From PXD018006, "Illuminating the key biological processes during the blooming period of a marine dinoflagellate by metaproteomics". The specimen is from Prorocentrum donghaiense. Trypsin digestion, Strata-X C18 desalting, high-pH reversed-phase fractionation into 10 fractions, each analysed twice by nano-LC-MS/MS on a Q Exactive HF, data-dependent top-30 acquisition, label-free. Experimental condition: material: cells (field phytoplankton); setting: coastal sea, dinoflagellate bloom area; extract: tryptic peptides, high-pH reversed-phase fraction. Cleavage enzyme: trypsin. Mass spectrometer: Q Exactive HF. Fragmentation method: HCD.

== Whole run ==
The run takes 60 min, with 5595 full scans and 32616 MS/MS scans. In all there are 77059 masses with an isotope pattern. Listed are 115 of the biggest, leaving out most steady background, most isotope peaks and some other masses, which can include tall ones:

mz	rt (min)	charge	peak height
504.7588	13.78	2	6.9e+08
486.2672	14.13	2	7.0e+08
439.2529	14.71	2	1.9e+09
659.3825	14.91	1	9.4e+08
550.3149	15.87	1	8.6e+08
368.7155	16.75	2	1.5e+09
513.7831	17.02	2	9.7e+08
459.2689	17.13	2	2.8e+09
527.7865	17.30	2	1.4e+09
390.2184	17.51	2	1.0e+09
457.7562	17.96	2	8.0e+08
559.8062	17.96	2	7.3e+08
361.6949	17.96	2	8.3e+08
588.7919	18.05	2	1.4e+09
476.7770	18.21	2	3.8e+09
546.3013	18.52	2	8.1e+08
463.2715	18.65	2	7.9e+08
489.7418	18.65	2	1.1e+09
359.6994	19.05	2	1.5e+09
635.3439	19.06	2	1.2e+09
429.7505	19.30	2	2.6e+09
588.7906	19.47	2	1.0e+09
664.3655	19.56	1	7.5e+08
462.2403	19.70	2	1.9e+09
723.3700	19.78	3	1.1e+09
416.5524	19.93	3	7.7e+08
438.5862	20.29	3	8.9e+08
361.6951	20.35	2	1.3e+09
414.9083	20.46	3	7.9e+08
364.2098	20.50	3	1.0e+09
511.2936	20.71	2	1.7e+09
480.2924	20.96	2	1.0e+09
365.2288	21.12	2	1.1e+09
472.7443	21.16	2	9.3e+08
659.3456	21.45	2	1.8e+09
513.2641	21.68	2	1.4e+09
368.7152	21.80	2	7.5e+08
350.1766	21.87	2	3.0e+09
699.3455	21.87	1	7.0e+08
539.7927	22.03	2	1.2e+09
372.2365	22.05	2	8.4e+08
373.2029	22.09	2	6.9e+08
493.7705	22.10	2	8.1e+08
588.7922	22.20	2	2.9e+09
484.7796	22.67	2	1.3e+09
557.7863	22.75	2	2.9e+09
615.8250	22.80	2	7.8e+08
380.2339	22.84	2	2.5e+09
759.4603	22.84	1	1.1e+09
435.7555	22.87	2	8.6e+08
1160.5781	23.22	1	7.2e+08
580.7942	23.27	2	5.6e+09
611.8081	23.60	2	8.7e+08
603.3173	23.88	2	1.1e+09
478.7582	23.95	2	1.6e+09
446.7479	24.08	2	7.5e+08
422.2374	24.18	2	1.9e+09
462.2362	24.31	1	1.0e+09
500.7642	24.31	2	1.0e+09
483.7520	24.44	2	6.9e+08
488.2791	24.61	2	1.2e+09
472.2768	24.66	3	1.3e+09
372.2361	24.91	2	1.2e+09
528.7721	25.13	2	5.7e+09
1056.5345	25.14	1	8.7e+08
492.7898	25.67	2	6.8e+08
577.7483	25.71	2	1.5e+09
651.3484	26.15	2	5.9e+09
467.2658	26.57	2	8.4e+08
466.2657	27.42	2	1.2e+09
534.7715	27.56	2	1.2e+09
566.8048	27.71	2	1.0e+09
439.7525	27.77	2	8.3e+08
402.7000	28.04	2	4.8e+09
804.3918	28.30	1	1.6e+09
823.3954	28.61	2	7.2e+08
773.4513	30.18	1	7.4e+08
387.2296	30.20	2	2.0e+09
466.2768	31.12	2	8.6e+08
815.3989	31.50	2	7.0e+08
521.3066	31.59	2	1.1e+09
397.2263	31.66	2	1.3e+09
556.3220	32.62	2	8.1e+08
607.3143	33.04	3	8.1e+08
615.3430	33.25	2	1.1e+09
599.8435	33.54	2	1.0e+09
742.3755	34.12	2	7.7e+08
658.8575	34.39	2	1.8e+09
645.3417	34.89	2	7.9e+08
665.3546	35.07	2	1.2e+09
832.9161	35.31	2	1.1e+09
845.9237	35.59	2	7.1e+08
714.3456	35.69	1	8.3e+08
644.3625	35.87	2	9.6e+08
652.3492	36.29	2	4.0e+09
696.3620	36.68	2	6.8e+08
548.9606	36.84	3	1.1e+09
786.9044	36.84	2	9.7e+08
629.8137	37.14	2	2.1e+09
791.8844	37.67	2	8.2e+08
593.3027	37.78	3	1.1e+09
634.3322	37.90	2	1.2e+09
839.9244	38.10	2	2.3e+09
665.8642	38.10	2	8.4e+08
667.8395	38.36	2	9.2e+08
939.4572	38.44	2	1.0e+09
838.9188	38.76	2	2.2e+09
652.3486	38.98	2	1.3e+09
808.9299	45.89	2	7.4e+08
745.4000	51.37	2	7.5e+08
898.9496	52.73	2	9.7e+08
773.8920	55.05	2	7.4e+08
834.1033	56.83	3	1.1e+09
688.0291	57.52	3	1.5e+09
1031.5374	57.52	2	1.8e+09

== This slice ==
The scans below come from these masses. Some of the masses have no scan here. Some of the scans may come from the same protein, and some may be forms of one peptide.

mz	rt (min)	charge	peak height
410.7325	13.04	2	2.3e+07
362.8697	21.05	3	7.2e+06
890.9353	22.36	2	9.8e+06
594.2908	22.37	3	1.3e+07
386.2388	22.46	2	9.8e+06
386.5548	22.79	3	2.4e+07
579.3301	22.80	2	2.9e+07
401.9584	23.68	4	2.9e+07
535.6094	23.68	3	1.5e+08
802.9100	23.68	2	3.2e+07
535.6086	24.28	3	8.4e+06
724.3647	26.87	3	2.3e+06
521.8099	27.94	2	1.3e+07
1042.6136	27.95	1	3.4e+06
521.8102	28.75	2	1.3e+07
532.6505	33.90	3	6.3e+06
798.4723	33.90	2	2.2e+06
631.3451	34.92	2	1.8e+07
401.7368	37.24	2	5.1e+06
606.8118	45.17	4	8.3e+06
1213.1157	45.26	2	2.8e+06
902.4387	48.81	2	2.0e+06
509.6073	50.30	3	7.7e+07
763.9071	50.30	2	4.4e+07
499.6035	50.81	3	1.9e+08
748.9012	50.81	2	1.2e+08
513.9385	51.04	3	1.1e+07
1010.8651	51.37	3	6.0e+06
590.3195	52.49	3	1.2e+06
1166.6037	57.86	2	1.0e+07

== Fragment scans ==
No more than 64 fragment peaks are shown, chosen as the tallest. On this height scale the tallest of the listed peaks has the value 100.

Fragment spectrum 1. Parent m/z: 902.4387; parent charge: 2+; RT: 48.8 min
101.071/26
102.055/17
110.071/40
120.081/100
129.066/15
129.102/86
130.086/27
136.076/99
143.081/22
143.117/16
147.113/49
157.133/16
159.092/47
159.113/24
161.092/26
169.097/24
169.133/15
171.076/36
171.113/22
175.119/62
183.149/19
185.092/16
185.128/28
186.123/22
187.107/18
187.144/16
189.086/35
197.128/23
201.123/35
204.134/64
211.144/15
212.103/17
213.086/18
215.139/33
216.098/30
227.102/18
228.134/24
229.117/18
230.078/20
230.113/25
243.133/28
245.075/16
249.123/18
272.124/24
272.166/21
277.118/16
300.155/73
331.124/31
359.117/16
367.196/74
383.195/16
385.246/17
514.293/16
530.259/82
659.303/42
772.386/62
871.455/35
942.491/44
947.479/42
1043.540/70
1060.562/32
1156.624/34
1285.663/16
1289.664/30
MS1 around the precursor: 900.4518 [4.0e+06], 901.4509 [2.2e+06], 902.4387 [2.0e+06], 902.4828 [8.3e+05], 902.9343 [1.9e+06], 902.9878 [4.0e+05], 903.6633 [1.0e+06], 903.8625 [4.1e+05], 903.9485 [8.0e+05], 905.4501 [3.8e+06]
Marked peaks:
147.11  y1
204.13  y2
367.20  y3
530.26  y4
659.30  y5
772.39  y6
871.46  y7
942.49  y8
1043.54  y9
1156.62  y10
1285.66  y11
189.09  b2
129.10  y1-H2O
130.09  y1-NH3
186.12  y2-H2O
187.11  y2-NH3
171.08  b2-H2O
272.12  b3-H2O
161.09  a2
331.12  internal TND
359.12  internal NDE
385.25  internal LTAV
102.06  imm(E)
136.08  imm(Y)
Call: TSTNDELTAVLEYYGK
Probability: 99%
Source protein: a variant or close relative of Uncharacterized protein (PCOR1329_LOCUS40559, A0ABN9TN49, Prorocentrum cordatum)

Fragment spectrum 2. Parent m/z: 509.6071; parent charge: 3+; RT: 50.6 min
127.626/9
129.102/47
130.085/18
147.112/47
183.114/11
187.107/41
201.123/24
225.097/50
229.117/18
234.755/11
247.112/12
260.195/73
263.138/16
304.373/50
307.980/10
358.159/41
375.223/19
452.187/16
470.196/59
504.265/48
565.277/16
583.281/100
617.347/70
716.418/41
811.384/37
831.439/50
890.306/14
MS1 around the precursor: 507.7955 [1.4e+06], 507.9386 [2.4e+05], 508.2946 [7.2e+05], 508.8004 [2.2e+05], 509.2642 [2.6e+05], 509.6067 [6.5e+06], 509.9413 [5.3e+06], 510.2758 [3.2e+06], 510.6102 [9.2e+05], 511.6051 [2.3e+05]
Marked peaks:
147.11  y1
260.20  y2
375.22  y3
504.27  y4
617.35  y5
716.42  y6
831.44  y7
225.10  b2
470.20  b5
583.28  b6
811.38  b8
129.10  y1-H2O
130.09  y1-NH3
452.19  b5-H2O
565.28  b6-H2O
201.12  internal LD-CO
229.12  internal LD
358.16  internal LED
Call: SHSTGILDVLEDLK
Probability: 99%
Source protein: a variant or close relative of Uncharacterized protein (PCOR1329_LOCUS40559, A0ABN9TN49, Prorocentrum cordatum)

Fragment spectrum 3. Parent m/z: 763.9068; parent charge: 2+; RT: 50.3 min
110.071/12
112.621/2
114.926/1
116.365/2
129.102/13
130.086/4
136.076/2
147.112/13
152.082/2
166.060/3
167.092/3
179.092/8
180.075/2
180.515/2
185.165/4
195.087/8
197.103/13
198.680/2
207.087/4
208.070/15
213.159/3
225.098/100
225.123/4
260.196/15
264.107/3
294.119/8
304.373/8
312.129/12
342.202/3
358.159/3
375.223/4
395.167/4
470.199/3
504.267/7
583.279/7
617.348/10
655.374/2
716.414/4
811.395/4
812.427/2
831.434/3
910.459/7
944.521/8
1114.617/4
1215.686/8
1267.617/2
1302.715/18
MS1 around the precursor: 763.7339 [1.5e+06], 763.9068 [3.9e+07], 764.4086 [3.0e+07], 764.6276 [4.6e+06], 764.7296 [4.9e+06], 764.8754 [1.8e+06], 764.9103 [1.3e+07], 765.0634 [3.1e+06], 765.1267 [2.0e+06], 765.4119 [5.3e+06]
Same neutral mass as scan 2, at another charge and at about the same time. Shared peaks include that scan's b8, y1, y2, y3, y4, y5, y6 and y7.
Marked peaks:
147.11  y1
260.20  y2
375.22  y3
504.27  y4
617.35  y5
716.41  y6
831.43  y7
944.52  y8
1114.62  y10
1215.69  y11
1302.72  y12
225.10  b2
312.13  b3
470.20  b5
583.28  b6
811.40  b8
910.46  b9
1267.62  b12
129.10  y1-H2O
130.09  y1-NH3
207.09  b2-H2O
294.12  b3-H2O
395.17  b4-H2O
197.10  a2
185.17  internal VL-CO
213.16  internal VL
342.20  internal ILD
358.16  internal LED
110.07  imm(H)
Call: SHSTGILDVLEDLK
Probability: 99%
Source protein: a variant or close relative of Uncharacterized protein (PCOR1329_LOCUS40559, A0ABN9TN49, Prorocentrum cordatum)

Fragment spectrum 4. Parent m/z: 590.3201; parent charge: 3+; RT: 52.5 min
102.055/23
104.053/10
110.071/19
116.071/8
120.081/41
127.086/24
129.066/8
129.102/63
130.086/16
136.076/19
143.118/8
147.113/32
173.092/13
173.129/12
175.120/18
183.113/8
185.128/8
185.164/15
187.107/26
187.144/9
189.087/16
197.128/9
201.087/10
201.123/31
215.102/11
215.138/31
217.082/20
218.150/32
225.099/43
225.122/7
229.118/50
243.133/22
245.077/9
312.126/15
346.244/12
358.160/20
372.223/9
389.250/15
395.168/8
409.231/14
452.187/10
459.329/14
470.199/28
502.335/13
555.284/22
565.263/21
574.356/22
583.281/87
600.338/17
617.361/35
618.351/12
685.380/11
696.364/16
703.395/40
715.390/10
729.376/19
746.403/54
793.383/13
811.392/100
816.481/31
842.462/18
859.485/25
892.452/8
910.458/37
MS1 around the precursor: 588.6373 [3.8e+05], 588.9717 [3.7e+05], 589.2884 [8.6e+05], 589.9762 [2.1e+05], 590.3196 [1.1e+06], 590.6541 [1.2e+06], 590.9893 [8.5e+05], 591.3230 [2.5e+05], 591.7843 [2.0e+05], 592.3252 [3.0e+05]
Compared with scan 2, this peptide measures about 242.14 Da heavier. Shared peaks include that scan's b2, b5, b6, b8 and y1. Shifted by that mass: scan 2's y2 to 502.34 (y4 here), y3 to 617.36 (y5 here), y4 to 746.40 (y6 here), y5 to 859.49 (y7 here).
Marked peaks:
147.11  y1
218.15  y2
389.25  y3
502.34  y4
617.36  y5
746.40  y6
859.49  y7
225.10  b2
312.13  b3
470.20  b5
583.28  b6
696.36  b7
811.39  b8
910.46  b9
129.10  y1-H2O
130.09  y1-NH3
201.12  y2-NH3
372.22  y3-NH3
600.34  y5-NH3
729.38  y6-NH3
842.46  y7-NH3
395.17  b4-H2O
452.19  b5-H2O
793.38  b8-H2O
892.45  b9-H2O
555.28  a6
187.11  internal DV-CO
189.09  internal ST
215.10  internal DV
215.14  internal LE-CO
217.08  internal ED-CO
225.12  internal LE-H2O
229.12  internal LD
243.13  internal LE
245.08  internal ED
358.16  internal LED
102.06  imm(E)
110.07  imm(H)
Call: SHSTGILDVLEDLK(carb)AK
Probability: 90%
Source protein: a variant or close relative of Uncharacterized protein (PCOR1329_LOCUS40559, A0ABN9TN49, Prorocentrum cordatum)

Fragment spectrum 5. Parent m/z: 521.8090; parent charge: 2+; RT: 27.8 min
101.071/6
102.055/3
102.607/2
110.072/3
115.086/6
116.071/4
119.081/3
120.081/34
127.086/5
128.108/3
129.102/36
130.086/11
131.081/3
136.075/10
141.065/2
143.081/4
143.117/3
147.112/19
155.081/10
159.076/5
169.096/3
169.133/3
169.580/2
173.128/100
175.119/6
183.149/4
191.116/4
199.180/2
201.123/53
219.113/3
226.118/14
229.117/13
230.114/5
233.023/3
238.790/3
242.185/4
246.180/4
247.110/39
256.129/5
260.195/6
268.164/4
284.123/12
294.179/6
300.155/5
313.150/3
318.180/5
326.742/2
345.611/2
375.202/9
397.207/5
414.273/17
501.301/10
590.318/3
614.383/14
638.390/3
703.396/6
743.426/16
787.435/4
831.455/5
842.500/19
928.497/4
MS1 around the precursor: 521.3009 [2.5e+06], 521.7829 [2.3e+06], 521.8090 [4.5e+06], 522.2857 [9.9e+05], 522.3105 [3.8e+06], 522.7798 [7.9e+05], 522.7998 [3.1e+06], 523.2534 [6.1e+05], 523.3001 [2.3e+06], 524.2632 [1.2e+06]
Marked peaks:
147.11  y1
246.18  y2
414.27  y4
501.30  y5
614.38  y6
743.43  y7
842.50  y8
201.12  b2
129.10  y1-H2O
130.09  y1-NH3
173.13  a2
169.10  internal PA
229.12  internal VE
256.13  internal SPA
268.16  internal PAV
102.06  imm(E)
Call: SIVELSPAVK
Probability: 99%
Source protein: Glycerol-3-phosphate dehydrogenase [NAD(+)] (PCOR1329_LOCUS69153, A0ABN9WT98, Prorocentrum cordatum)

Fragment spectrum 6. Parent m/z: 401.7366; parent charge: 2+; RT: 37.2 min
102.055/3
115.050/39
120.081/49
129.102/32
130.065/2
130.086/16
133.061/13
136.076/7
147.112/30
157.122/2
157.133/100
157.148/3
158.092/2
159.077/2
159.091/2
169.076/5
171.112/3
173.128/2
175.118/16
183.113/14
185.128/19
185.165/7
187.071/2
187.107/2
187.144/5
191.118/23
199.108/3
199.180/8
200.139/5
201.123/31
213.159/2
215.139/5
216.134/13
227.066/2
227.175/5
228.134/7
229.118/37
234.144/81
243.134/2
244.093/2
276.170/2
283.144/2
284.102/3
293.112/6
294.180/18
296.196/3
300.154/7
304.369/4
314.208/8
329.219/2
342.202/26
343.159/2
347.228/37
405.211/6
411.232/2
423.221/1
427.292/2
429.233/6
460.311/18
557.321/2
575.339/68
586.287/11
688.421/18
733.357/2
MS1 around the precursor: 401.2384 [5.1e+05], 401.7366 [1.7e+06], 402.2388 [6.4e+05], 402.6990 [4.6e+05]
Marked peaks:
147.11  y1
234.14  y2
347.23  y3
460.31  y4
575.34  y5
688.42  y6
115.05  b1
228.13  b2
343.16  b3
129.10  y1-H2O
130.09  y1-NH3
216.13  y2-H2O
329.22  y3-H2O
200.14  a2
296.20  internal LIS-H2O
314.21  internal LIS
342.20  internal IDL
429.23  internal DLIS
Call: (carb)-AIDLISK
Probability: 65%
Could also be: (carb)-AIDIISK, probability 25%
Source protein: Uncharacterized protein (PCOR1329_LOCUS40559, A0ABN9TN49, Prorocentrum cordatum)

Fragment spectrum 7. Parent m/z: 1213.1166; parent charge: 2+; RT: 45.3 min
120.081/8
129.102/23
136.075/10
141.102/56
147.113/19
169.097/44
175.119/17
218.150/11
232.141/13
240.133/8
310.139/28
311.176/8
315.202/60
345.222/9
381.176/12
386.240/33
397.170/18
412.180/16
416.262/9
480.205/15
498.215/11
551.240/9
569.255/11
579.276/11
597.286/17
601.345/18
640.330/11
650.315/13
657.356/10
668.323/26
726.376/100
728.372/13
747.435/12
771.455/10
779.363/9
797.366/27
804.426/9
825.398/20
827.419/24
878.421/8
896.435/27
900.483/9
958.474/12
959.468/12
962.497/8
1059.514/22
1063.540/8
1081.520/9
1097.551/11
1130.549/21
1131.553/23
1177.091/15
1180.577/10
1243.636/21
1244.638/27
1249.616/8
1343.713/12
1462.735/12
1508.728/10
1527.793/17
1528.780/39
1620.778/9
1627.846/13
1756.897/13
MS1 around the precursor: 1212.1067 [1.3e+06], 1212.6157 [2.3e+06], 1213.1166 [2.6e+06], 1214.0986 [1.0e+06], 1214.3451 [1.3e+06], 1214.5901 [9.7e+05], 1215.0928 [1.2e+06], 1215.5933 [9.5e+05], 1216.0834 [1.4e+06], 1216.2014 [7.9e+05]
Marked peaks:
175.12  y1
747.44  y7
1462.74  y14
386.24  b3
657.36  b6
804.43  b7
962.50  b9
640.33  b6-NH3
1130.55  b11-H2O
120.08  imm(F)
1131.55  b11-H2O M+1
Call: KKEAAEFSAGEAELTDTLSALSR picked at isotope +1
Probability: 90%
Source protein: Uncharacterized protein (PCOR1329_LOCUS40559, A0ABN9TN49, Prorocentrum cordatum)

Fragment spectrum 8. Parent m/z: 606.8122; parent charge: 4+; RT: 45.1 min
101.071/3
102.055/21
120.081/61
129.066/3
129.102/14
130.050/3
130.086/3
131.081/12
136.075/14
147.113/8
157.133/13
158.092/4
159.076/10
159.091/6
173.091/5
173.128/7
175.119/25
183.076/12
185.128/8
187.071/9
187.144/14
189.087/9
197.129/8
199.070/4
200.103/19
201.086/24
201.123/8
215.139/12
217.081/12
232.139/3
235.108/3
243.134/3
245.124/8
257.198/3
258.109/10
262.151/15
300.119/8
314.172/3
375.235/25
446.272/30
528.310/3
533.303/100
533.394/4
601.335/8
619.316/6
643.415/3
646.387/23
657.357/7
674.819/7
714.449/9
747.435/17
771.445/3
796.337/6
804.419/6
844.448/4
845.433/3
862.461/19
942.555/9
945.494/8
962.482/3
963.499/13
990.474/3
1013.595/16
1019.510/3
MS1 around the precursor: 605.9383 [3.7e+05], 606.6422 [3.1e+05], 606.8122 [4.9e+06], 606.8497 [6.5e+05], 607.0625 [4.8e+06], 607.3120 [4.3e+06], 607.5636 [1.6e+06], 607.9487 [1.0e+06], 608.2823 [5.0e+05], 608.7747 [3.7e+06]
Marked peaks:
175.12  y1
262.15  y2
375.24  y3
446.27  y4
533.30  y5
646.39  y6
747.44  y7
862.46  y8
963.50  y9
257.20  b2
129.10  b2^2
528.31  b5
657.36  b6
804.42  b7
962.48  b9
1019.51  b10
674.82  b13^2
158.09  y1-NH3
245.12  y2-NH3
844.45  y8-H2O
845.43  y8-NH3
945.49  y9-H2O
101.07  internal AG-CO
129.07  internal AG
131.08  internal SA-CO
157.13  internal AL-CO
159.08  internal SA
173.09  internal EA-CO
173.13  internal LS-CO
183.08  internal EA-H2O
185.13  internal AL
187.07  internal GE
187.14  internal LT-CO
189.09  internal TD-CO
197.13  internal LT-H2O
199.07  internal TD-H2O
201.09  internal EA
201.12  internal LS
215.14  internal LT
217.08  internal TD
235.11  internal FS
243.13  internal EL
258.11  internal AGE
314.17  internal AEL
102.06  imm(E)
120.08  imm(F)
Call: KKEAAEFSAGEAELTDTLSALSR
Probability: 99%
Source protein: Uncharacterized protein (PCOR1329_LOCUS40559, A0ABN9TN49, Prorocentrum cordatum)

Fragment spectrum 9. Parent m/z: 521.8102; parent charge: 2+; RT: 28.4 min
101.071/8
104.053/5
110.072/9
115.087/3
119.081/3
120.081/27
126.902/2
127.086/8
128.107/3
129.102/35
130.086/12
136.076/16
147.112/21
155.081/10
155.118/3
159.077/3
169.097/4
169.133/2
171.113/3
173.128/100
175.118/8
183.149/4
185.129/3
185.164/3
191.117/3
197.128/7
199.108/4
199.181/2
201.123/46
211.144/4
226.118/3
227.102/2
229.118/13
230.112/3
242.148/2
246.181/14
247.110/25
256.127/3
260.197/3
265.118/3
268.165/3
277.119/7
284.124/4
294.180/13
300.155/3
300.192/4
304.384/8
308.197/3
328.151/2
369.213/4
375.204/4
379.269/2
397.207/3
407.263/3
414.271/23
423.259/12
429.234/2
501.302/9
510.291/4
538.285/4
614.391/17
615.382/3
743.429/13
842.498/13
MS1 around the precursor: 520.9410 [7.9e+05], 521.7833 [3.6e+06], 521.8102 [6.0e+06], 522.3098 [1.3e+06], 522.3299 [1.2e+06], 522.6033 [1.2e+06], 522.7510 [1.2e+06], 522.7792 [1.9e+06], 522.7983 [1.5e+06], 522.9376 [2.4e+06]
Same precursor as scan 5. Recurring here: scan 5's b2, y1, y2, y4, y5, y6, y7 and y8.
Marked peaks:
147.11  y1
246.18  y2
414.27  y4
501.30  y5
614.39  y6
743.43  y7
842.50  y8
201.12  b2
300.19  b3
429.23  b4
129.10  y1-H2O
130.09  y1-NH3
242.15  y5-H2O^2
173.13  a2
169.10  internal PA
171.11  internal AV
229.12  internal VE
256.13  internal SPA
268.17  internal PAV
369.21  internal LSPA
Call: SIVELSPAVK
Probability: 99%
Source protein: Glycerol-3-phosphate dehydrogenase [NAD(+)] (PCOR1329_LOCUS69153, A0ABN9WT98, Prorocentrum cordatum)

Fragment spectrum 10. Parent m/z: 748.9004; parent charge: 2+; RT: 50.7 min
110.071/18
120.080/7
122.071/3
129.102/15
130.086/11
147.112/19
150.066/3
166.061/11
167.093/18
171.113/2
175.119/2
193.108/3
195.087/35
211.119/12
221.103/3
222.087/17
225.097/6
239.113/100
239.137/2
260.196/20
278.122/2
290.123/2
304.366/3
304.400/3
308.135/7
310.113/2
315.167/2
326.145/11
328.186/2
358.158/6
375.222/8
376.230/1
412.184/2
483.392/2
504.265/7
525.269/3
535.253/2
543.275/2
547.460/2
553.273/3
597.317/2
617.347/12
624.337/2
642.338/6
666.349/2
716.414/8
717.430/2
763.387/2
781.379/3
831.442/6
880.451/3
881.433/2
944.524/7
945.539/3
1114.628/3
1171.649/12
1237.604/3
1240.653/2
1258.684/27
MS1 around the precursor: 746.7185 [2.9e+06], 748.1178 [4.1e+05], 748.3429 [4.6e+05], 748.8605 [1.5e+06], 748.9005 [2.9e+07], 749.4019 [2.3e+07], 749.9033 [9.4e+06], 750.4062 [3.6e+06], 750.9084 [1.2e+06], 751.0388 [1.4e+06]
Marked peaks:
147.11  y1
260.20  y2
375.22  y3
504.27  y4
617.35  y5
716.41  y6
831.44  y7
944.52  y8
1114.63  y10
1171.65  y11
1258.68  y12
239.11  b2
326.15  b3
553.27  b6
666.35  b7
781.38  b8
880.45  b9
1237.60  b12
129.10  y1-H2O
130.09  y1-NH3
221.10  b2-H2O
308.14  b3-H2O
535.25  b6-H2O
211.12  a2
171.11  internal GI
225.10  internal HS
315.17  internal SGGI
328.19  internal LDV
358.16  internal LED
110.07  imm(H)
Call: THSGGILDVLEDLK
Probability: 99%
Source protein: a variant or close relative of Uncharacterized protein (PCOR1329_LOCUS40559, A0ABN9TN49, Prorocentrum cordatum)

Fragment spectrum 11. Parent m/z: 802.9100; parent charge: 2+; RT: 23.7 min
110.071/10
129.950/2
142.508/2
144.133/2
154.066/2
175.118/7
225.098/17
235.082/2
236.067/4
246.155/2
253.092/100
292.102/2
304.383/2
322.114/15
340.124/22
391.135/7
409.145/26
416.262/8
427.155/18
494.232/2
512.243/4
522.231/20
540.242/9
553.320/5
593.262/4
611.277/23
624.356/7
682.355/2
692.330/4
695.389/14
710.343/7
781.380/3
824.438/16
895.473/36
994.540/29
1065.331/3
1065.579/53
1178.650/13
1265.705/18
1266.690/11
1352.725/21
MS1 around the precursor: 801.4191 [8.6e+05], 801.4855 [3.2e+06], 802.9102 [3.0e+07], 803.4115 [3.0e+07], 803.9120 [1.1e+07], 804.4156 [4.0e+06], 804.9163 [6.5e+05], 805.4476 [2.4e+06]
Marked peaks:
175.12  y1
246.16  y2
416.26  y4
553.32  y5
624.36  y6
695.39  y7
824.44  y8
895.47  y9
994.54  y10
1065.58  y11
1178.65  y12
1265.71  y13
1352.73  y14
253.09  b2
340.12  b3
427.16  b4
540.24  b5
611.28  b6
710.34  b7
781.38  b8
235.08  b2-H2O
322.11  b3-H2O
409.15  b4-H2O
522.23  b5-H2O
593.26  b6-H2O
692.33  b7-H2O
225.10  a2
512.24  a5
682.36  a7
110.07  imm(H)
Call: DHSSIAVAEAAHGLAR
Probability: 99%
Source protein: fructose-bisphosphate aldolase (PCOR1329_LOCUS46059, A0ABN9U939, Prorocentrum cordatum)

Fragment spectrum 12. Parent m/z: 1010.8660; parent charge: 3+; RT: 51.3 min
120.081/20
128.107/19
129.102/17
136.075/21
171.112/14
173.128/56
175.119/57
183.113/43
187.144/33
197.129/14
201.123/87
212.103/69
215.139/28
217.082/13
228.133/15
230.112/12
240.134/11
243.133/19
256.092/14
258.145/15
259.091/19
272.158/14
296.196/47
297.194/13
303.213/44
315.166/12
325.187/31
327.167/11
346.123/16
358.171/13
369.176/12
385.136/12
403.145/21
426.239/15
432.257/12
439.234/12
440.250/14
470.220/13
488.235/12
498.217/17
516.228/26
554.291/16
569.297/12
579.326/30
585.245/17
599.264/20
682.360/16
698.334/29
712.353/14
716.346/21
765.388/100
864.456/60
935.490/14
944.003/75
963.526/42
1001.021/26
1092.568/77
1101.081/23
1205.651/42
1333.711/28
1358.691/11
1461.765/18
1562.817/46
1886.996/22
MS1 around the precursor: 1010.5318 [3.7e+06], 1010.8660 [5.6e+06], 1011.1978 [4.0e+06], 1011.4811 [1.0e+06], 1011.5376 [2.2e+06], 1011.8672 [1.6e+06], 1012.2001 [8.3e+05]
Marked peaks:
175.12  y1
303.21  y2
432.26  y3
579.33  y4
765.39  y6
864.46  y7
963.53  y8
1092.57  y9
1205.65  y10
1333.71  y11
1461.77  y12
1562.82  y13
1887.00  y16
944.00  y16^2
1001.02  y17^2
1101.08  y19^2
1358.69  y24^2
201.12  b2
716.35  b7
935.49  y16-NH3^2
183.11  b2-H2O
296.20  b3-H2O
440.25  b5-H2O
569.30  b6-H2O
698.33  b7-H2O
173.13  a2
171.11  internal IG
187.14  internal TI-CO
197.13  internal TI-H2O
212.10  internal NP
215.14  internal TI
217.08  internal SE
228.13  internal LN
230.11  internal TQ
240.13  internal EK-H2O
243.13  internal EL
258.15  internal EK
259.09  internal EE
272.16  internal TIG
315.17  internal SLN
325.19  internal LNP
346.12  internal SEE
358.17  internal TQQ
403.15  internal GSEE
554.29  internal PNITQ
120.08  imm(F)
Call: VTIGSEELSLNPNITQQIEVVGEFEKR picked at isotope +1
Probability: 99%
Source protein: RNA helicase (PCOR1329_LOCUS36032, A0ABN9T6G5, Prorocentrum cordatum)

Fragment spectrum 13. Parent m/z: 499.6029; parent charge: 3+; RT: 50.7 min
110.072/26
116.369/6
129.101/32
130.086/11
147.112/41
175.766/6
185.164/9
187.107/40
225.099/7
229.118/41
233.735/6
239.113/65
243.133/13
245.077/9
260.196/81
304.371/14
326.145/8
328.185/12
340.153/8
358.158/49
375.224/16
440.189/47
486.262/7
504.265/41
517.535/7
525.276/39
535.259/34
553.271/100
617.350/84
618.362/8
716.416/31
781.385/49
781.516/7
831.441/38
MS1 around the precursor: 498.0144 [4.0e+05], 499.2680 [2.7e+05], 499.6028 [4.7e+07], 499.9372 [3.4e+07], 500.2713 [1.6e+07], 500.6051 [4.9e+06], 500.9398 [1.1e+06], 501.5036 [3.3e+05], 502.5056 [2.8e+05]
The same neutral mass as scan 10, at another charge and at about the same time. Shared peaks include that scan's b8, y1, y2, y3, y4, y5, y6 and y7.
Marked peaks:
147.11  y1
260.20  y2
375.22  y3
504.27  y4
617.35  y5
716.42  y6
831.44  y7
239.11  b2
326.15  b3
440.19  b5
553.27  b6
781.39  b8
129.10  y1-H2O
130.09  y1-NH3
535.26  b6-H2O
525.28  a6
225.10  internal HS
229.12  internal LD
243.13  internal LE
245.08  internal ED
328.19  internal LDV
358.16  internal LED
110.07  imm(H)
Call: THSGGILDVLEDLK
Probability: 99%
Source protein: a variant or close relative of Uncharacterized protein (PCOR1329_LOCUS40559, A0ABN9TN49, Prorocentrum cordatum)

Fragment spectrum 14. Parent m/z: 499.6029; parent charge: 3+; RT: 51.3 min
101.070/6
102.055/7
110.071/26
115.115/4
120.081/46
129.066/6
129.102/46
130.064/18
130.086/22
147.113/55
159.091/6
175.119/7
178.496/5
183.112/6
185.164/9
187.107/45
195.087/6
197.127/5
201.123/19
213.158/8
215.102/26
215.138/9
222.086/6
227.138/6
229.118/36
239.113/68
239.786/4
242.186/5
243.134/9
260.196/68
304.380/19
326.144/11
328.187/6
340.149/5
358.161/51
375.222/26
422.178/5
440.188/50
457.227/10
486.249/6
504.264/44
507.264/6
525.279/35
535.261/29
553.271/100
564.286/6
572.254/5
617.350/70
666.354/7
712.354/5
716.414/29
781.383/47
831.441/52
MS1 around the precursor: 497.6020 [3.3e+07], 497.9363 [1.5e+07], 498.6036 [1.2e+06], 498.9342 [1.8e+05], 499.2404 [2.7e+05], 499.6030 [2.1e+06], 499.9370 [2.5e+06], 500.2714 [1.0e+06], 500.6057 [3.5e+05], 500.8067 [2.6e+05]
The same precursor as scan 13. Recurring here: scan 13's b8, y1, y2, y3, y4, y5, y6 and y7.
Marked peaks:
147.11  y1
260.20  y2
375.22  y3
504.26  y4
617.35  y5
716.41  y6
831.44  y7
239.11  b2
326.14  b3
440.19  b5
553.27  b6
666.35  b7
781.38  b8
129.10  y1-H2O
130.09  y1-NH3
242.19  y2-H2O
486.25  y4-H2O
422.18  b5-H2O
535.26  b6-H2O
525.28  a6
185.16  internal VL-CO
187.11  internal DV-CO
201.12  internal LD-CO
213.16  internal VL
215.10  internal DV
215.14  internal LE-CO
229.12  internal LD
243.13  internal LE
328.19  internal LDV
340.15  internal LED-H2O
358.16  internal LED
457.23  internal DVLE
102.06  imm(E)
110.07  imm(H)
Call: THSGGILDVLEDLK
Probability: 99%
Source protein: a variant or close relative of Uncharacterized protein (PCOR1329_LOCUS40559, A0ABN9TN49, Prorocentrum cordatum)

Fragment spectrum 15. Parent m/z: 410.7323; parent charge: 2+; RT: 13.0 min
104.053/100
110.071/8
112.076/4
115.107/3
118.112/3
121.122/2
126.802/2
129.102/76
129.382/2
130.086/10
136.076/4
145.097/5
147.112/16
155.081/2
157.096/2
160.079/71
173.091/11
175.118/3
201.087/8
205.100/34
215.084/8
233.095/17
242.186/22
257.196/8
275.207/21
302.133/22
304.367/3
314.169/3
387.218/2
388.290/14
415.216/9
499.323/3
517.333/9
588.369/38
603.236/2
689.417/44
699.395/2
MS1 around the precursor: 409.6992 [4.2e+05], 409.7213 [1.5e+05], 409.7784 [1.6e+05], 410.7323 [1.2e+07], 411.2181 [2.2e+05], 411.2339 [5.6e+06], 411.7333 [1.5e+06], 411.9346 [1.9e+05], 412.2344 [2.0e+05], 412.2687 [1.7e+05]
Marked peaks:
147.11  y1
275.21  y2
388.29  y3
517.33  y4
588.37  y5
689.42  y6
233.10  b2
129.10  y1-H2O
130.09  y1-NH3
257.20  y2-H2O
499.32  y4-H2O
215.08  b2-H2O
205.10  a2
145.10  internal TA-CO
155.08  internal TA-H2O
173.09  internal TA
201.09  internal AE
242.19  internal LK
302.13  internal TAE
314.17  internal AEL
415.22  internal TAEL
104.05  imm(M)
Call: MTAELKK
Probability: 99%
Source protein: Cilia- and flagella-associated protein 157 (PCOR1329_LOCUS3915, A0ABN9PKZ8, Prorocentrum cordatum)

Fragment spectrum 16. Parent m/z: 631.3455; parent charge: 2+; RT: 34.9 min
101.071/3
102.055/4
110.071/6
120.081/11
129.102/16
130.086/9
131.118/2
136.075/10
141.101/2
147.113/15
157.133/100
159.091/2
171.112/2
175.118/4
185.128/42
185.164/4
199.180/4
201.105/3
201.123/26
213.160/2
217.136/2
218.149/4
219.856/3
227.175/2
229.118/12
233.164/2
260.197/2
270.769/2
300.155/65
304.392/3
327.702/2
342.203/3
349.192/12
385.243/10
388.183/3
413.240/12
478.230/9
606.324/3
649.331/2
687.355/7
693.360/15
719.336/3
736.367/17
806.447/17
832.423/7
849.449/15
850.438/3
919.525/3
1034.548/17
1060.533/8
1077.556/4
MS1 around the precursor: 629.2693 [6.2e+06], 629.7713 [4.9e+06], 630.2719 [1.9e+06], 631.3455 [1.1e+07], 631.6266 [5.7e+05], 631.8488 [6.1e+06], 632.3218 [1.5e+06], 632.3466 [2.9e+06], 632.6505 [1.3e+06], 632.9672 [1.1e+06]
Marked peaks:
147.11  y1
218.15  y2
349.19  y3
478.23  y4
649.33  y5
736.37  y6
849.45  y7
1077.56  y9
185.13  b2
300.16  b3
413.24  b4
129.10  y1-H2O
130.09  y1-NH3
201.12  y2-NH3
719.34  y6-NH3
832.42  y7-NH3
1060.53  y9-NH3
157.13  a2
385.24  a4
199.18  internal LI-CO
227.18  internal LI
229.12  internal ID
342.20  internal IDL
388.18  internal SK(carb)E
102.06  imm(E)
Call: AIDLISK(carb)EMAK
Probability: 90%
Source protein: Uncharacterized protein (PCOR1329_LOCUS40559, A0ABN9TN49, Prorocentrum cordatum)

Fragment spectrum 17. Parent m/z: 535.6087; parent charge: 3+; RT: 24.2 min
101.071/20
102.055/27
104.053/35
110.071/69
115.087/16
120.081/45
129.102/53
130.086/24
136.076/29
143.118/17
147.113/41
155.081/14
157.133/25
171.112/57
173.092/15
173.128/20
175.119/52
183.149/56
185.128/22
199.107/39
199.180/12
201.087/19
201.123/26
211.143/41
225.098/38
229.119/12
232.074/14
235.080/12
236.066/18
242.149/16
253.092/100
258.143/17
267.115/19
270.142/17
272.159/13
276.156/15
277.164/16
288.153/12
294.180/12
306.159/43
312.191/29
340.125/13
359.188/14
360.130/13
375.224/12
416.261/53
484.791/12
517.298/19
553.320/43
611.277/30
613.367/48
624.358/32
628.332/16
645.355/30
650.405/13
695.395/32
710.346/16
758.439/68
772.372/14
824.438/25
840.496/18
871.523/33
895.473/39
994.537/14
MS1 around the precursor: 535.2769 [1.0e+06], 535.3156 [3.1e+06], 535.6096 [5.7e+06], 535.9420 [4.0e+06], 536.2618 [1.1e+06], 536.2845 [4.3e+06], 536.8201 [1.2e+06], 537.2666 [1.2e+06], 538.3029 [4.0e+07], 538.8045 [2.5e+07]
The same neutral mass as scan 11, at another charge. Recurring here: scan 11's y1, y4, y5, y6, y7, y8, y9 and y10.
Marked peaks:
175.12  y1
416.26  y4
553.32  y5
277.16  y5^2
624.36  y6
695.40  y7
824.44  y8
895.47  y9
994.54  y10
253.09  b2
340.13  b3
611.28  b6
710.35  b7
235.08  b2-H2O
225.10  a2
242.15  internal AVA
270.14  internal SSI-H2O
272.16  internal SIA
288.15  internal SSI
102.06  imm(E)
110.07  imm(H)
Call: DHSSIAVAEAAHGLAR
Probability: 99%
Source protein: fructose-bisphosphate aldolase (PCOR1329_LOCUS46059, A0ABN9U939, Prorocentrum cordatum)

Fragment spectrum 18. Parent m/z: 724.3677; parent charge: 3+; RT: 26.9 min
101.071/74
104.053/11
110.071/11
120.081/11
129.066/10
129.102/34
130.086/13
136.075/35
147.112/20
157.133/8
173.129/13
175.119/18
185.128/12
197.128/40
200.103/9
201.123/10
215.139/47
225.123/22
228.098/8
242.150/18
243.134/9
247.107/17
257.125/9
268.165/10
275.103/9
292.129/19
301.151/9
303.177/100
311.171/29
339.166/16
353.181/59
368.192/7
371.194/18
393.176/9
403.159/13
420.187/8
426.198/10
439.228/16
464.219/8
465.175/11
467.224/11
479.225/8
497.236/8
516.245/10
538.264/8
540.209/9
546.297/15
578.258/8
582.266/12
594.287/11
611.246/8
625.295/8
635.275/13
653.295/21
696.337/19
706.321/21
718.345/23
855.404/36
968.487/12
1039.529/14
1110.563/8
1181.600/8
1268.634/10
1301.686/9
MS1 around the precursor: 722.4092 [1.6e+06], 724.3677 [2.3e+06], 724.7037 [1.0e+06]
Marked peaks:
175.12  y1
303.18  y2
546.30  y4
718.35  y6
855.40  y7
968.49  y8
1039.53  y9
1110.56  y10
1181.60  y11
1268.63  y12
243.13  b2
371.19  b3
225.12  b2-H2O
353.18  b3-H2O
516.25  b4-H2O
215.14  a2
157.13  internal AI-CO
173.13  internal LS-CO
185.13  internal AI
201.12  internal LS
242.15  internal LQ
257.13  internal QQ
292.13  internal QY
301.15  internal GDK
420.19  internal QYQ
101.07  imm(Q)
110.07  imm(H)
136.08  imm(Y)
Call: ELQYQQLSAAAIHGDKDQR
Probability: 99%
Source protein: RNA helicase (PCOR1329_LOCUS36032, A0ABN9T6G5, Prorocentrum cordatum)

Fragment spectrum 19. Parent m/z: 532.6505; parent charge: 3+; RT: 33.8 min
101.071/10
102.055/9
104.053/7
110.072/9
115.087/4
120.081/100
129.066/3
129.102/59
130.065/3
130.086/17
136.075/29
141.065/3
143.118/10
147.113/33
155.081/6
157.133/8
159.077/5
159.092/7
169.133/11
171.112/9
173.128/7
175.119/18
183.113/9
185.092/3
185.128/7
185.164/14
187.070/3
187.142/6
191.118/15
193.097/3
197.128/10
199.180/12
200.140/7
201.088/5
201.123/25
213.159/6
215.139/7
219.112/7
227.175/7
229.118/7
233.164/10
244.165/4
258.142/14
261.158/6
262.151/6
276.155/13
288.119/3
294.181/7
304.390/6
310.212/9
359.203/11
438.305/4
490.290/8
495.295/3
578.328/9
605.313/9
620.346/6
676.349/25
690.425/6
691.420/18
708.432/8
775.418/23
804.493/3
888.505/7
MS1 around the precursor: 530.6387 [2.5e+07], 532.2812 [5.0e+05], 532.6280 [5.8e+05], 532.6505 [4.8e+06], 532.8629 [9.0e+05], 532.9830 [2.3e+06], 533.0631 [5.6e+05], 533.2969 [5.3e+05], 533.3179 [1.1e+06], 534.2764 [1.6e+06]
Marked peaks:
147.11  y1
276.16  y2
490.29  y4
605.31  y5
676.35  y6
775.42  y7
888.51  y8
708.43  b7
129.10  y1-H2O
130.09  y1-NH3
258.14  y2-H2O
191.12  b4-H2O^2
578.33  b6-NH3
690.43  b7-H2O
804.49  b8-NH3
101.07  a1
288.12  internal ADT
310.21  internal PVL
438.31  internal KPVL
102.06  imm(E)
Call: QAAKPVLIVADTIEK
Probability: 99%
Source protein: Uncharacterized protein (PCOR1329_LOCUS47556, A0ABN9UD93, Prorocentrum cordatum)

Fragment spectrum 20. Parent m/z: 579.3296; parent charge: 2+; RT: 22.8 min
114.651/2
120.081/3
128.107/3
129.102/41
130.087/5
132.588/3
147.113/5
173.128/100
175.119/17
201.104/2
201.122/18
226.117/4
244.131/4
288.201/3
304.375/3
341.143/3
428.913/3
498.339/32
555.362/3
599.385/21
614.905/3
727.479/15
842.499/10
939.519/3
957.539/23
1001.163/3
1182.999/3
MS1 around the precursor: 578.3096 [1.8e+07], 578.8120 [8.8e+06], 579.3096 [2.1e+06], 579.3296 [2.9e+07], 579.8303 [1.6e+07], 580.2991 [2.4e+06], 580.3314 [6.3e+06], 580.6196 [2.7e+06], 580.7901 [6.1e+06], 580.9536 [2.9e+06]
Marked peaks:
175.12  y1
288.20  y2
498.34  y4
599.39  y5
727.48  y6
842.50  y7
957.54  y8
201.12  b2
939.52  y8-H2O
173.13  a2
Call: SIDDKTPLLR
Probability: 99%
Source protein: GS catalytic domain-containing protein (PCOR1329_LOCUS10156, A0ABN9QA86, Prorocentrum cordatum)

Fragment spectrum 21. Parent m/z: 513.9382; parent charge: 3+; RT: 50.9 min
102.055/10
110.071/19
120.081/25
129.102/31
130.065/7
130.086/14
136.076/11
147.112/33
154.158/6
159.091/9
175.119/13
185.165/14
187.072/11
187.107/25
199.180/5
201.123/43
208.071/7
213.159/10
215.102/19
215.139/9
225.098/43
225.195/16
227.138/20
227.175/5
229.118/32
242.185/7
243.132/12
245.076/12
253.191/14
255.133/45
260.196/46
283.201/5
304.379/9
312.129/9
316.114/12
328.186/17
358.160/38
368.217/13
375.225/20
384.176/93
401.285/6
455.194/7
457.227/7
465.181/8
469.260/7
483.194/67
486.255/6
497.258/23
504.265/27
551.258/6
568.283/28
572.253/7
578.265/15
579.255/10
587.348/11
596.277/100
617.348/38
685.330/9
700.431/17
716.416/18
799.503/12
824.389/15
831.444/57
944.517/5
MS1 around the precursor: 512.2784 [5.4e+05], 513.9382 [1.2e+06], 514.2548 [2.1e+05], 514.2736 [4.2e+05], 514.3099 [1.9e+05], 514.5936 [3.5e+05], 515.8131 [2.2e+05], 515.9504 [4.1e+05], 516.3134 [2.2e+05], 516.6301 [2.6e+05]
Against scan 13, the neutral mass is about 43.01 Da heavier. The peaks in common include that scan's y1, y2, y3, y4, y5, y6 and y7. Moved by the same mass: scan 13's b5 to 483.19, b6 to 596.28, b8 to 824.39.
Marked peaks:
147.11  y1
260.20  y2
375.23  y3
504.27  y4
617.35  y5
716.42  y6
831.44  y7
483.19  b5
596.28  b6
824.39  b8
129.10  y1-H2O
130.09  y1-NH3
242.19  y2-H2O
486.26  y4-H2O
465.18  b5-H2O
578.27  b6-H2O
568.28  a6
328.19  internal LDV
358.16  internal LED
457.23  internal DVLE
102.06  imm(E)
110.07  imm(H)
Call: (carb)-THSGGILDVLEDLK
Probability: 85%
Source protein: a variant or close relative of Uncharacterized protein (PCOR1329_LOCUS40559, A0ABN9TN49, Prorocentrum cordatum)

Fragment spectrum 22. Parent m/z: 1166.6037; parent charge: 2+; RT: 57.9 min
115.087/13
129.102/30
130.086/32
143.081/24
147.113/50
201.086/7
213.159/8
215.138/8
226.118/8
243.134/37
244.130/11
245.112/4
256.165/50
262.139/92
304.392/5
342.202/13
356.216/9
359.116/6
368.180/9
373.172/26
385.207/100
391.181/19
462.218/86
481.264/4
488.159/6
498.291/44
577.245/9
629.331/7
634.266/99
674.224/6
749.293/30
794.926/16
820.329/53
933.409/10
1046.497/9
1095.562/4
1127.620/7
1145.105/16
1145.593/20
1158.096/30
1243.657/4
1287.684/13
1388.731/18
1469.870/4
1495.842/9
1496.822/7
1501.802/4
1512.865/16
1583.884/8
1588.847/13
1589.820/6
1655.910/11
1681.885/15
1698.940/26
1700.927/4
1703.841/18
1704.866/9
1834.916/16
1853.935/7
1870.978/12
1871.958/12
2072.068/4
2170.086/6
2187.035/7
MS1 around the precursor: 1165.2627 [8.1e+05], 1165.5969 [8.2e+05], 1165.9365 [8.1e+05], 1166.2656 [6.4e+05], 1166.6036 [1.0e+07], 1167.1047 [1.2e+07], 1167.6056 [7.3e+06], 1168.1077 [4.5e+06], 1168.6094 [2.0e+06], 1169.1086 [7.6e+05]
Marked peaks:
147.11  y1
262.14  y2
391.18  y3
462.22  y4
577.25  y5
634.27  y6
749.29  y7
820.33  y8
213.16  b2
1512.87  b14
1698.94  b16
1870.98  b18
129.10  y1-H2O
130.09  y1-NH3
244.13  y2-H2O
245.11  y2-NH3
373.17  y3-H2O
1495.84  b14-NH3
1853.94  b18-NH3
115.09  internal AA-CO
143.08  internal AA
201.09  internal AE
215.14  internal IE-CO
243.13  internal IE
256.17  internal LAA
342.20  internal VIE
356.22  internal IEL
359.12  internal ADGD
Call: LVIELM(ox)DSLAAKLVADGDAEDK
Probability: 90%
Source protein: a variant or close relative of Uncharacterized protein (PCOR1329_LOCUS40559, A0ABN9TN49, Prorocentrum cordatum)

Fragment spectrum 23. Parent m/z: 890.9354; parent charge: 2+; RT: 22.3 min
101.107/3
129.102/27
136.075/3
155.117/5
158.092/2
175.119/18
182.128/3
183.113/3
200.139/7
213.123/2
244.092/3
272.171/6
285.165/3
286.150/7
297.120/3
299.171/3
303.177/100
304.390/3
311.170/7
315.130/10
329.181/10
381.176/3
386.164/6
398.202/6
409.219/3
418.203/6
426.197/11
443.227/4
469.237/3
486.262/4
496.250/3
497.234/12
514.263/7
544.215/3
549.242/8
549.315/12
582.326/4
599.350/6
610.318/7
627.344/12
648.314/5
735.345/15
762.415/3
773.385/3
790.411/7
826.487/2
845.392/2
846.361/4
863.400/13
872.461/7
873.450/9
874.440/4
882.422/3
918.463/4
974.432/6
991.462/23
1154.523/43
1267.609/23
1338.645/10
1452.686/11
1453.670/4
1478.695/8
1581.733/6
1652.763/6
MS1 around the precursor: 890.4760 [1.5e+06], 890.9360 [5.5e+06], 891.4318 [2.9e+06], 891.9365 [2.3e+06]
Marked peaks:
175.12  y1
303.18  y2
418.20  y3
549.24  y4
648.31  y5
735.35  y6
863.40  y7
991.46  y8
1154.52  y9
1267.61  y10
1338.65  y11
1452.69  y12
1581.73  y13
1652.76  y14
200.14  b2
329.18  b3
443.23  b4
514.26  b5
627.34  b6
790.41  b7
918.46  b8
1478.70  b13
158.09  y1-NH3
285.17  y2-H2O
286.15  y2-NH3
845.39  y7-H2O
974.43  y8-NH3
182.13  b2-H2O
183.11  b2-NH3
311.17  b3-H2O
426.20  b4-NH3
496.25  b5-H2O
497.23  b5-NH3
610.32  b6-NH3
773.39  b7-NH3
101.11  a1
599.35  a6
762.42  a7
882.42  precursor-NH3^2
244.09  internal EN
297.12  internal AEN-H2O
299.17  internal NAL
315.13  internal AEN
386.16  internal AENA
136.08  imm(Y)
Call: KAENALYQQSVMDQR
Probability: 99%
Source protein: Cilia- and flagella-associated protein 157 (PCOR1329_LOCUS3915, A0ABN9PKZ8, Prorocentrum cordatum)

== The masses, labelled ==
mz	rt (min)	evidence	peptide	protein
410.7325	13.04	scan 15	MTAELKK	Cilia- and flagella-associated protein 157 (A0ABN9PKZ8)
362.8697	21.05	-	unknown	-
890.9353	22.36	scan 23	KAENALYQQSVMDQR	Cilia- and flagella-associated protein 157 (A0ABN9PKZ8)
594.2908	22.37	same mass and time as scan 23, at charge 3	KAENALYQQSVMDQR	Cilia- and flagella-associated protein 157 (A0ABN9PKZ8)
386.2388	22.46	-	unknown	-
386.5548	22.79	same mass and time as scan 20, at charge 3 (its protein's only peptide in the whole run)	SIDDKTPLLR	GS catalytic domain-containing protein (A0ABN9QA86) (rests on one peptide)
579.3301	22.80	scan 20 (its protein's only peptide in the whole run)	SIDDKTPLLR	GS catalytic domain-containing protein (A0ABN9QA86) (rests on one peptide)
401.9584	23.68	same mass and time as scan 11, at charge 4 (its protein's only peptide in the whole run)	DHSSIAVAEAAHGLAR	fructose-bisphosphate aldolase (A0ABN9U939) (rests on one peptide)
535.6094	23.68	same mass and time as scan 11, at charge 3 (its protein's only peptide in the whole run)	DHSSIAVAEAAHGLAR	fructose-bisphosphate aldolase (A0ABN9U939) (rests on one peptide)
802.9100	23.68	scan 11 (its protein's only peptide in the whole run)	DHSSIAVAEAAHGLAR	fructose-bisphosphate aldolase (A0ABN9U939) (rests on one peptide)
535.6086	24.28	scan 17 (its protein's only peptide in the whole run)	DHSSIAVAEAAHGLAR	fructose-bisphosphate aldolase (A0ABN9U939) (rests on one peptide)
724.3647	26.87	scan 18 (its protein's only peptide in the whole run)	ELQYQQLSAAAIHGDKDQR	RNA helicase (A0ABN9T6G5) (rests on one peptide)
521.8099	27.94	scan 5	SIVELSPAVK	Glycerol-3-phosphate dehydrogenase [NAD(+)] (A0ABN9WT98)
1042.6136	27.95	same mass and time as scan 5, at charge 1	SIVELSPAVK	Glycerol-3-phosphate dehydrogenase [NAD(+)] (A0ABN9WT98)
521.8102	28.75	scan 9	SIVELSPAVK	Glycerol-3-phosphate dehydrogenase [NAD(+)] (A0ABN9WT98)
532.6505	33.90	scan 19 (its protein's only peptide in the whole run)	QAAKPVLIVADTIEK	Uncharacterized protein (A0ABN9UD93) (rests on one peptide)
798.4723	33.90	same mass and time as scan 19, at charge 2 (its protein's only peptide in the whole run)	QAAKPVLIVADTIEK	Uncharacterized protein (A0ABN9UD93) (rests on one peptide)
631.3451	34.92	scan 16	AIDLISK(carb)EMAK	Uncharacterized protein (A0ABN9TN49)
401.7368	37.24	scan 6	(carb)-AIDLISK (I or L uncertain)	Uncharacterized protein (A0ABN9TN49)
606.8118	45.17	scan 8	KKEAAEFSAGEAELTDTLSALSR	Uncharacterized protein (A0ABN9TN49)
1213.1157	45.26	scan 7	KKEAAEFSAGEAELTDTLSALSR picked at isotope +1	Uncharacterized protein (A0ABN9TN49)
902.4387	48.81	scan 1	TSTNDELTAVLEYYGK	a variant or close relative of Uncharacterized protein (A0ABN9TN49)
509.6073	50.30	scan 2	SHSTGILDVLEDLK	a variant or close relative of Uncharacterized protein (A0ABN9TN49)
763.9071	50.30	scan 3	SHSTGILDVLEDLK	a variant or close relative of Uncharacterized protein (A0ABN9TN49)
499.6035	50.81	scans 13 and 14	THSGGILDVLEDLK	a variant or close relative of Uncharacterized protein (A0ABN9TN49)
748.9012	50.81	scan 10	THSGGILDVLEDLK	a variant or close relative of Uncharacterized protein (A0ABN9TN49)
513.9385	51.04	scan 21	(carb)-THSGGILDVLEDLK	a variant or close relative of Uncharacterized protein (A0ABN9TN49)
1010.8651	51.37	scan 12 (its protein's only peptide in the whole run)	VTIGSEELSLNPNITQQIEVVGEFEKR picked at isotope +1	RNA helicase (A0ABN9T6G5) (rests on one peptide)
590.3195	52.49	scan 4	SHSTGILDVLEDLK(carb)AK	a variant or close relative of Uncharacterized protein (A0ABN9TN49)
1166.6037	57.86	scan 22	LVIELM(ox)DSLAAKLVADGDAEDK	a variant or close relative of Uncharacterized protein (A0ABN9TN49)

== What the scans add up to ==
- Scans 1, 2, 3, 4, 6, 7, 8, 10, 13, 14, 16, 21 and 22: 8 peptides of Uncharacterized protein (PCOR1329_LOCUS40559, A0ABN9TN49, Prorocentrum cordatum) or of its close relatives.
- Scans 12 and 18: 2 peptides of RNA helicase (PCOR1329_LOCUS36032, A0ABN9T6G5, Prorocentrum cordatum). These scans cover residues 403-429 and 462-480 of its 586 residues.
- Scans 15 and 23: 2 peptides of Cilia- and flagella-associated protein 157 (PCOR1329_LOCUS3915, A0ABN9PKZ8, Prorocentrum cordatum). These scans cover residues 274-280 and 353-367 of its 482 residues.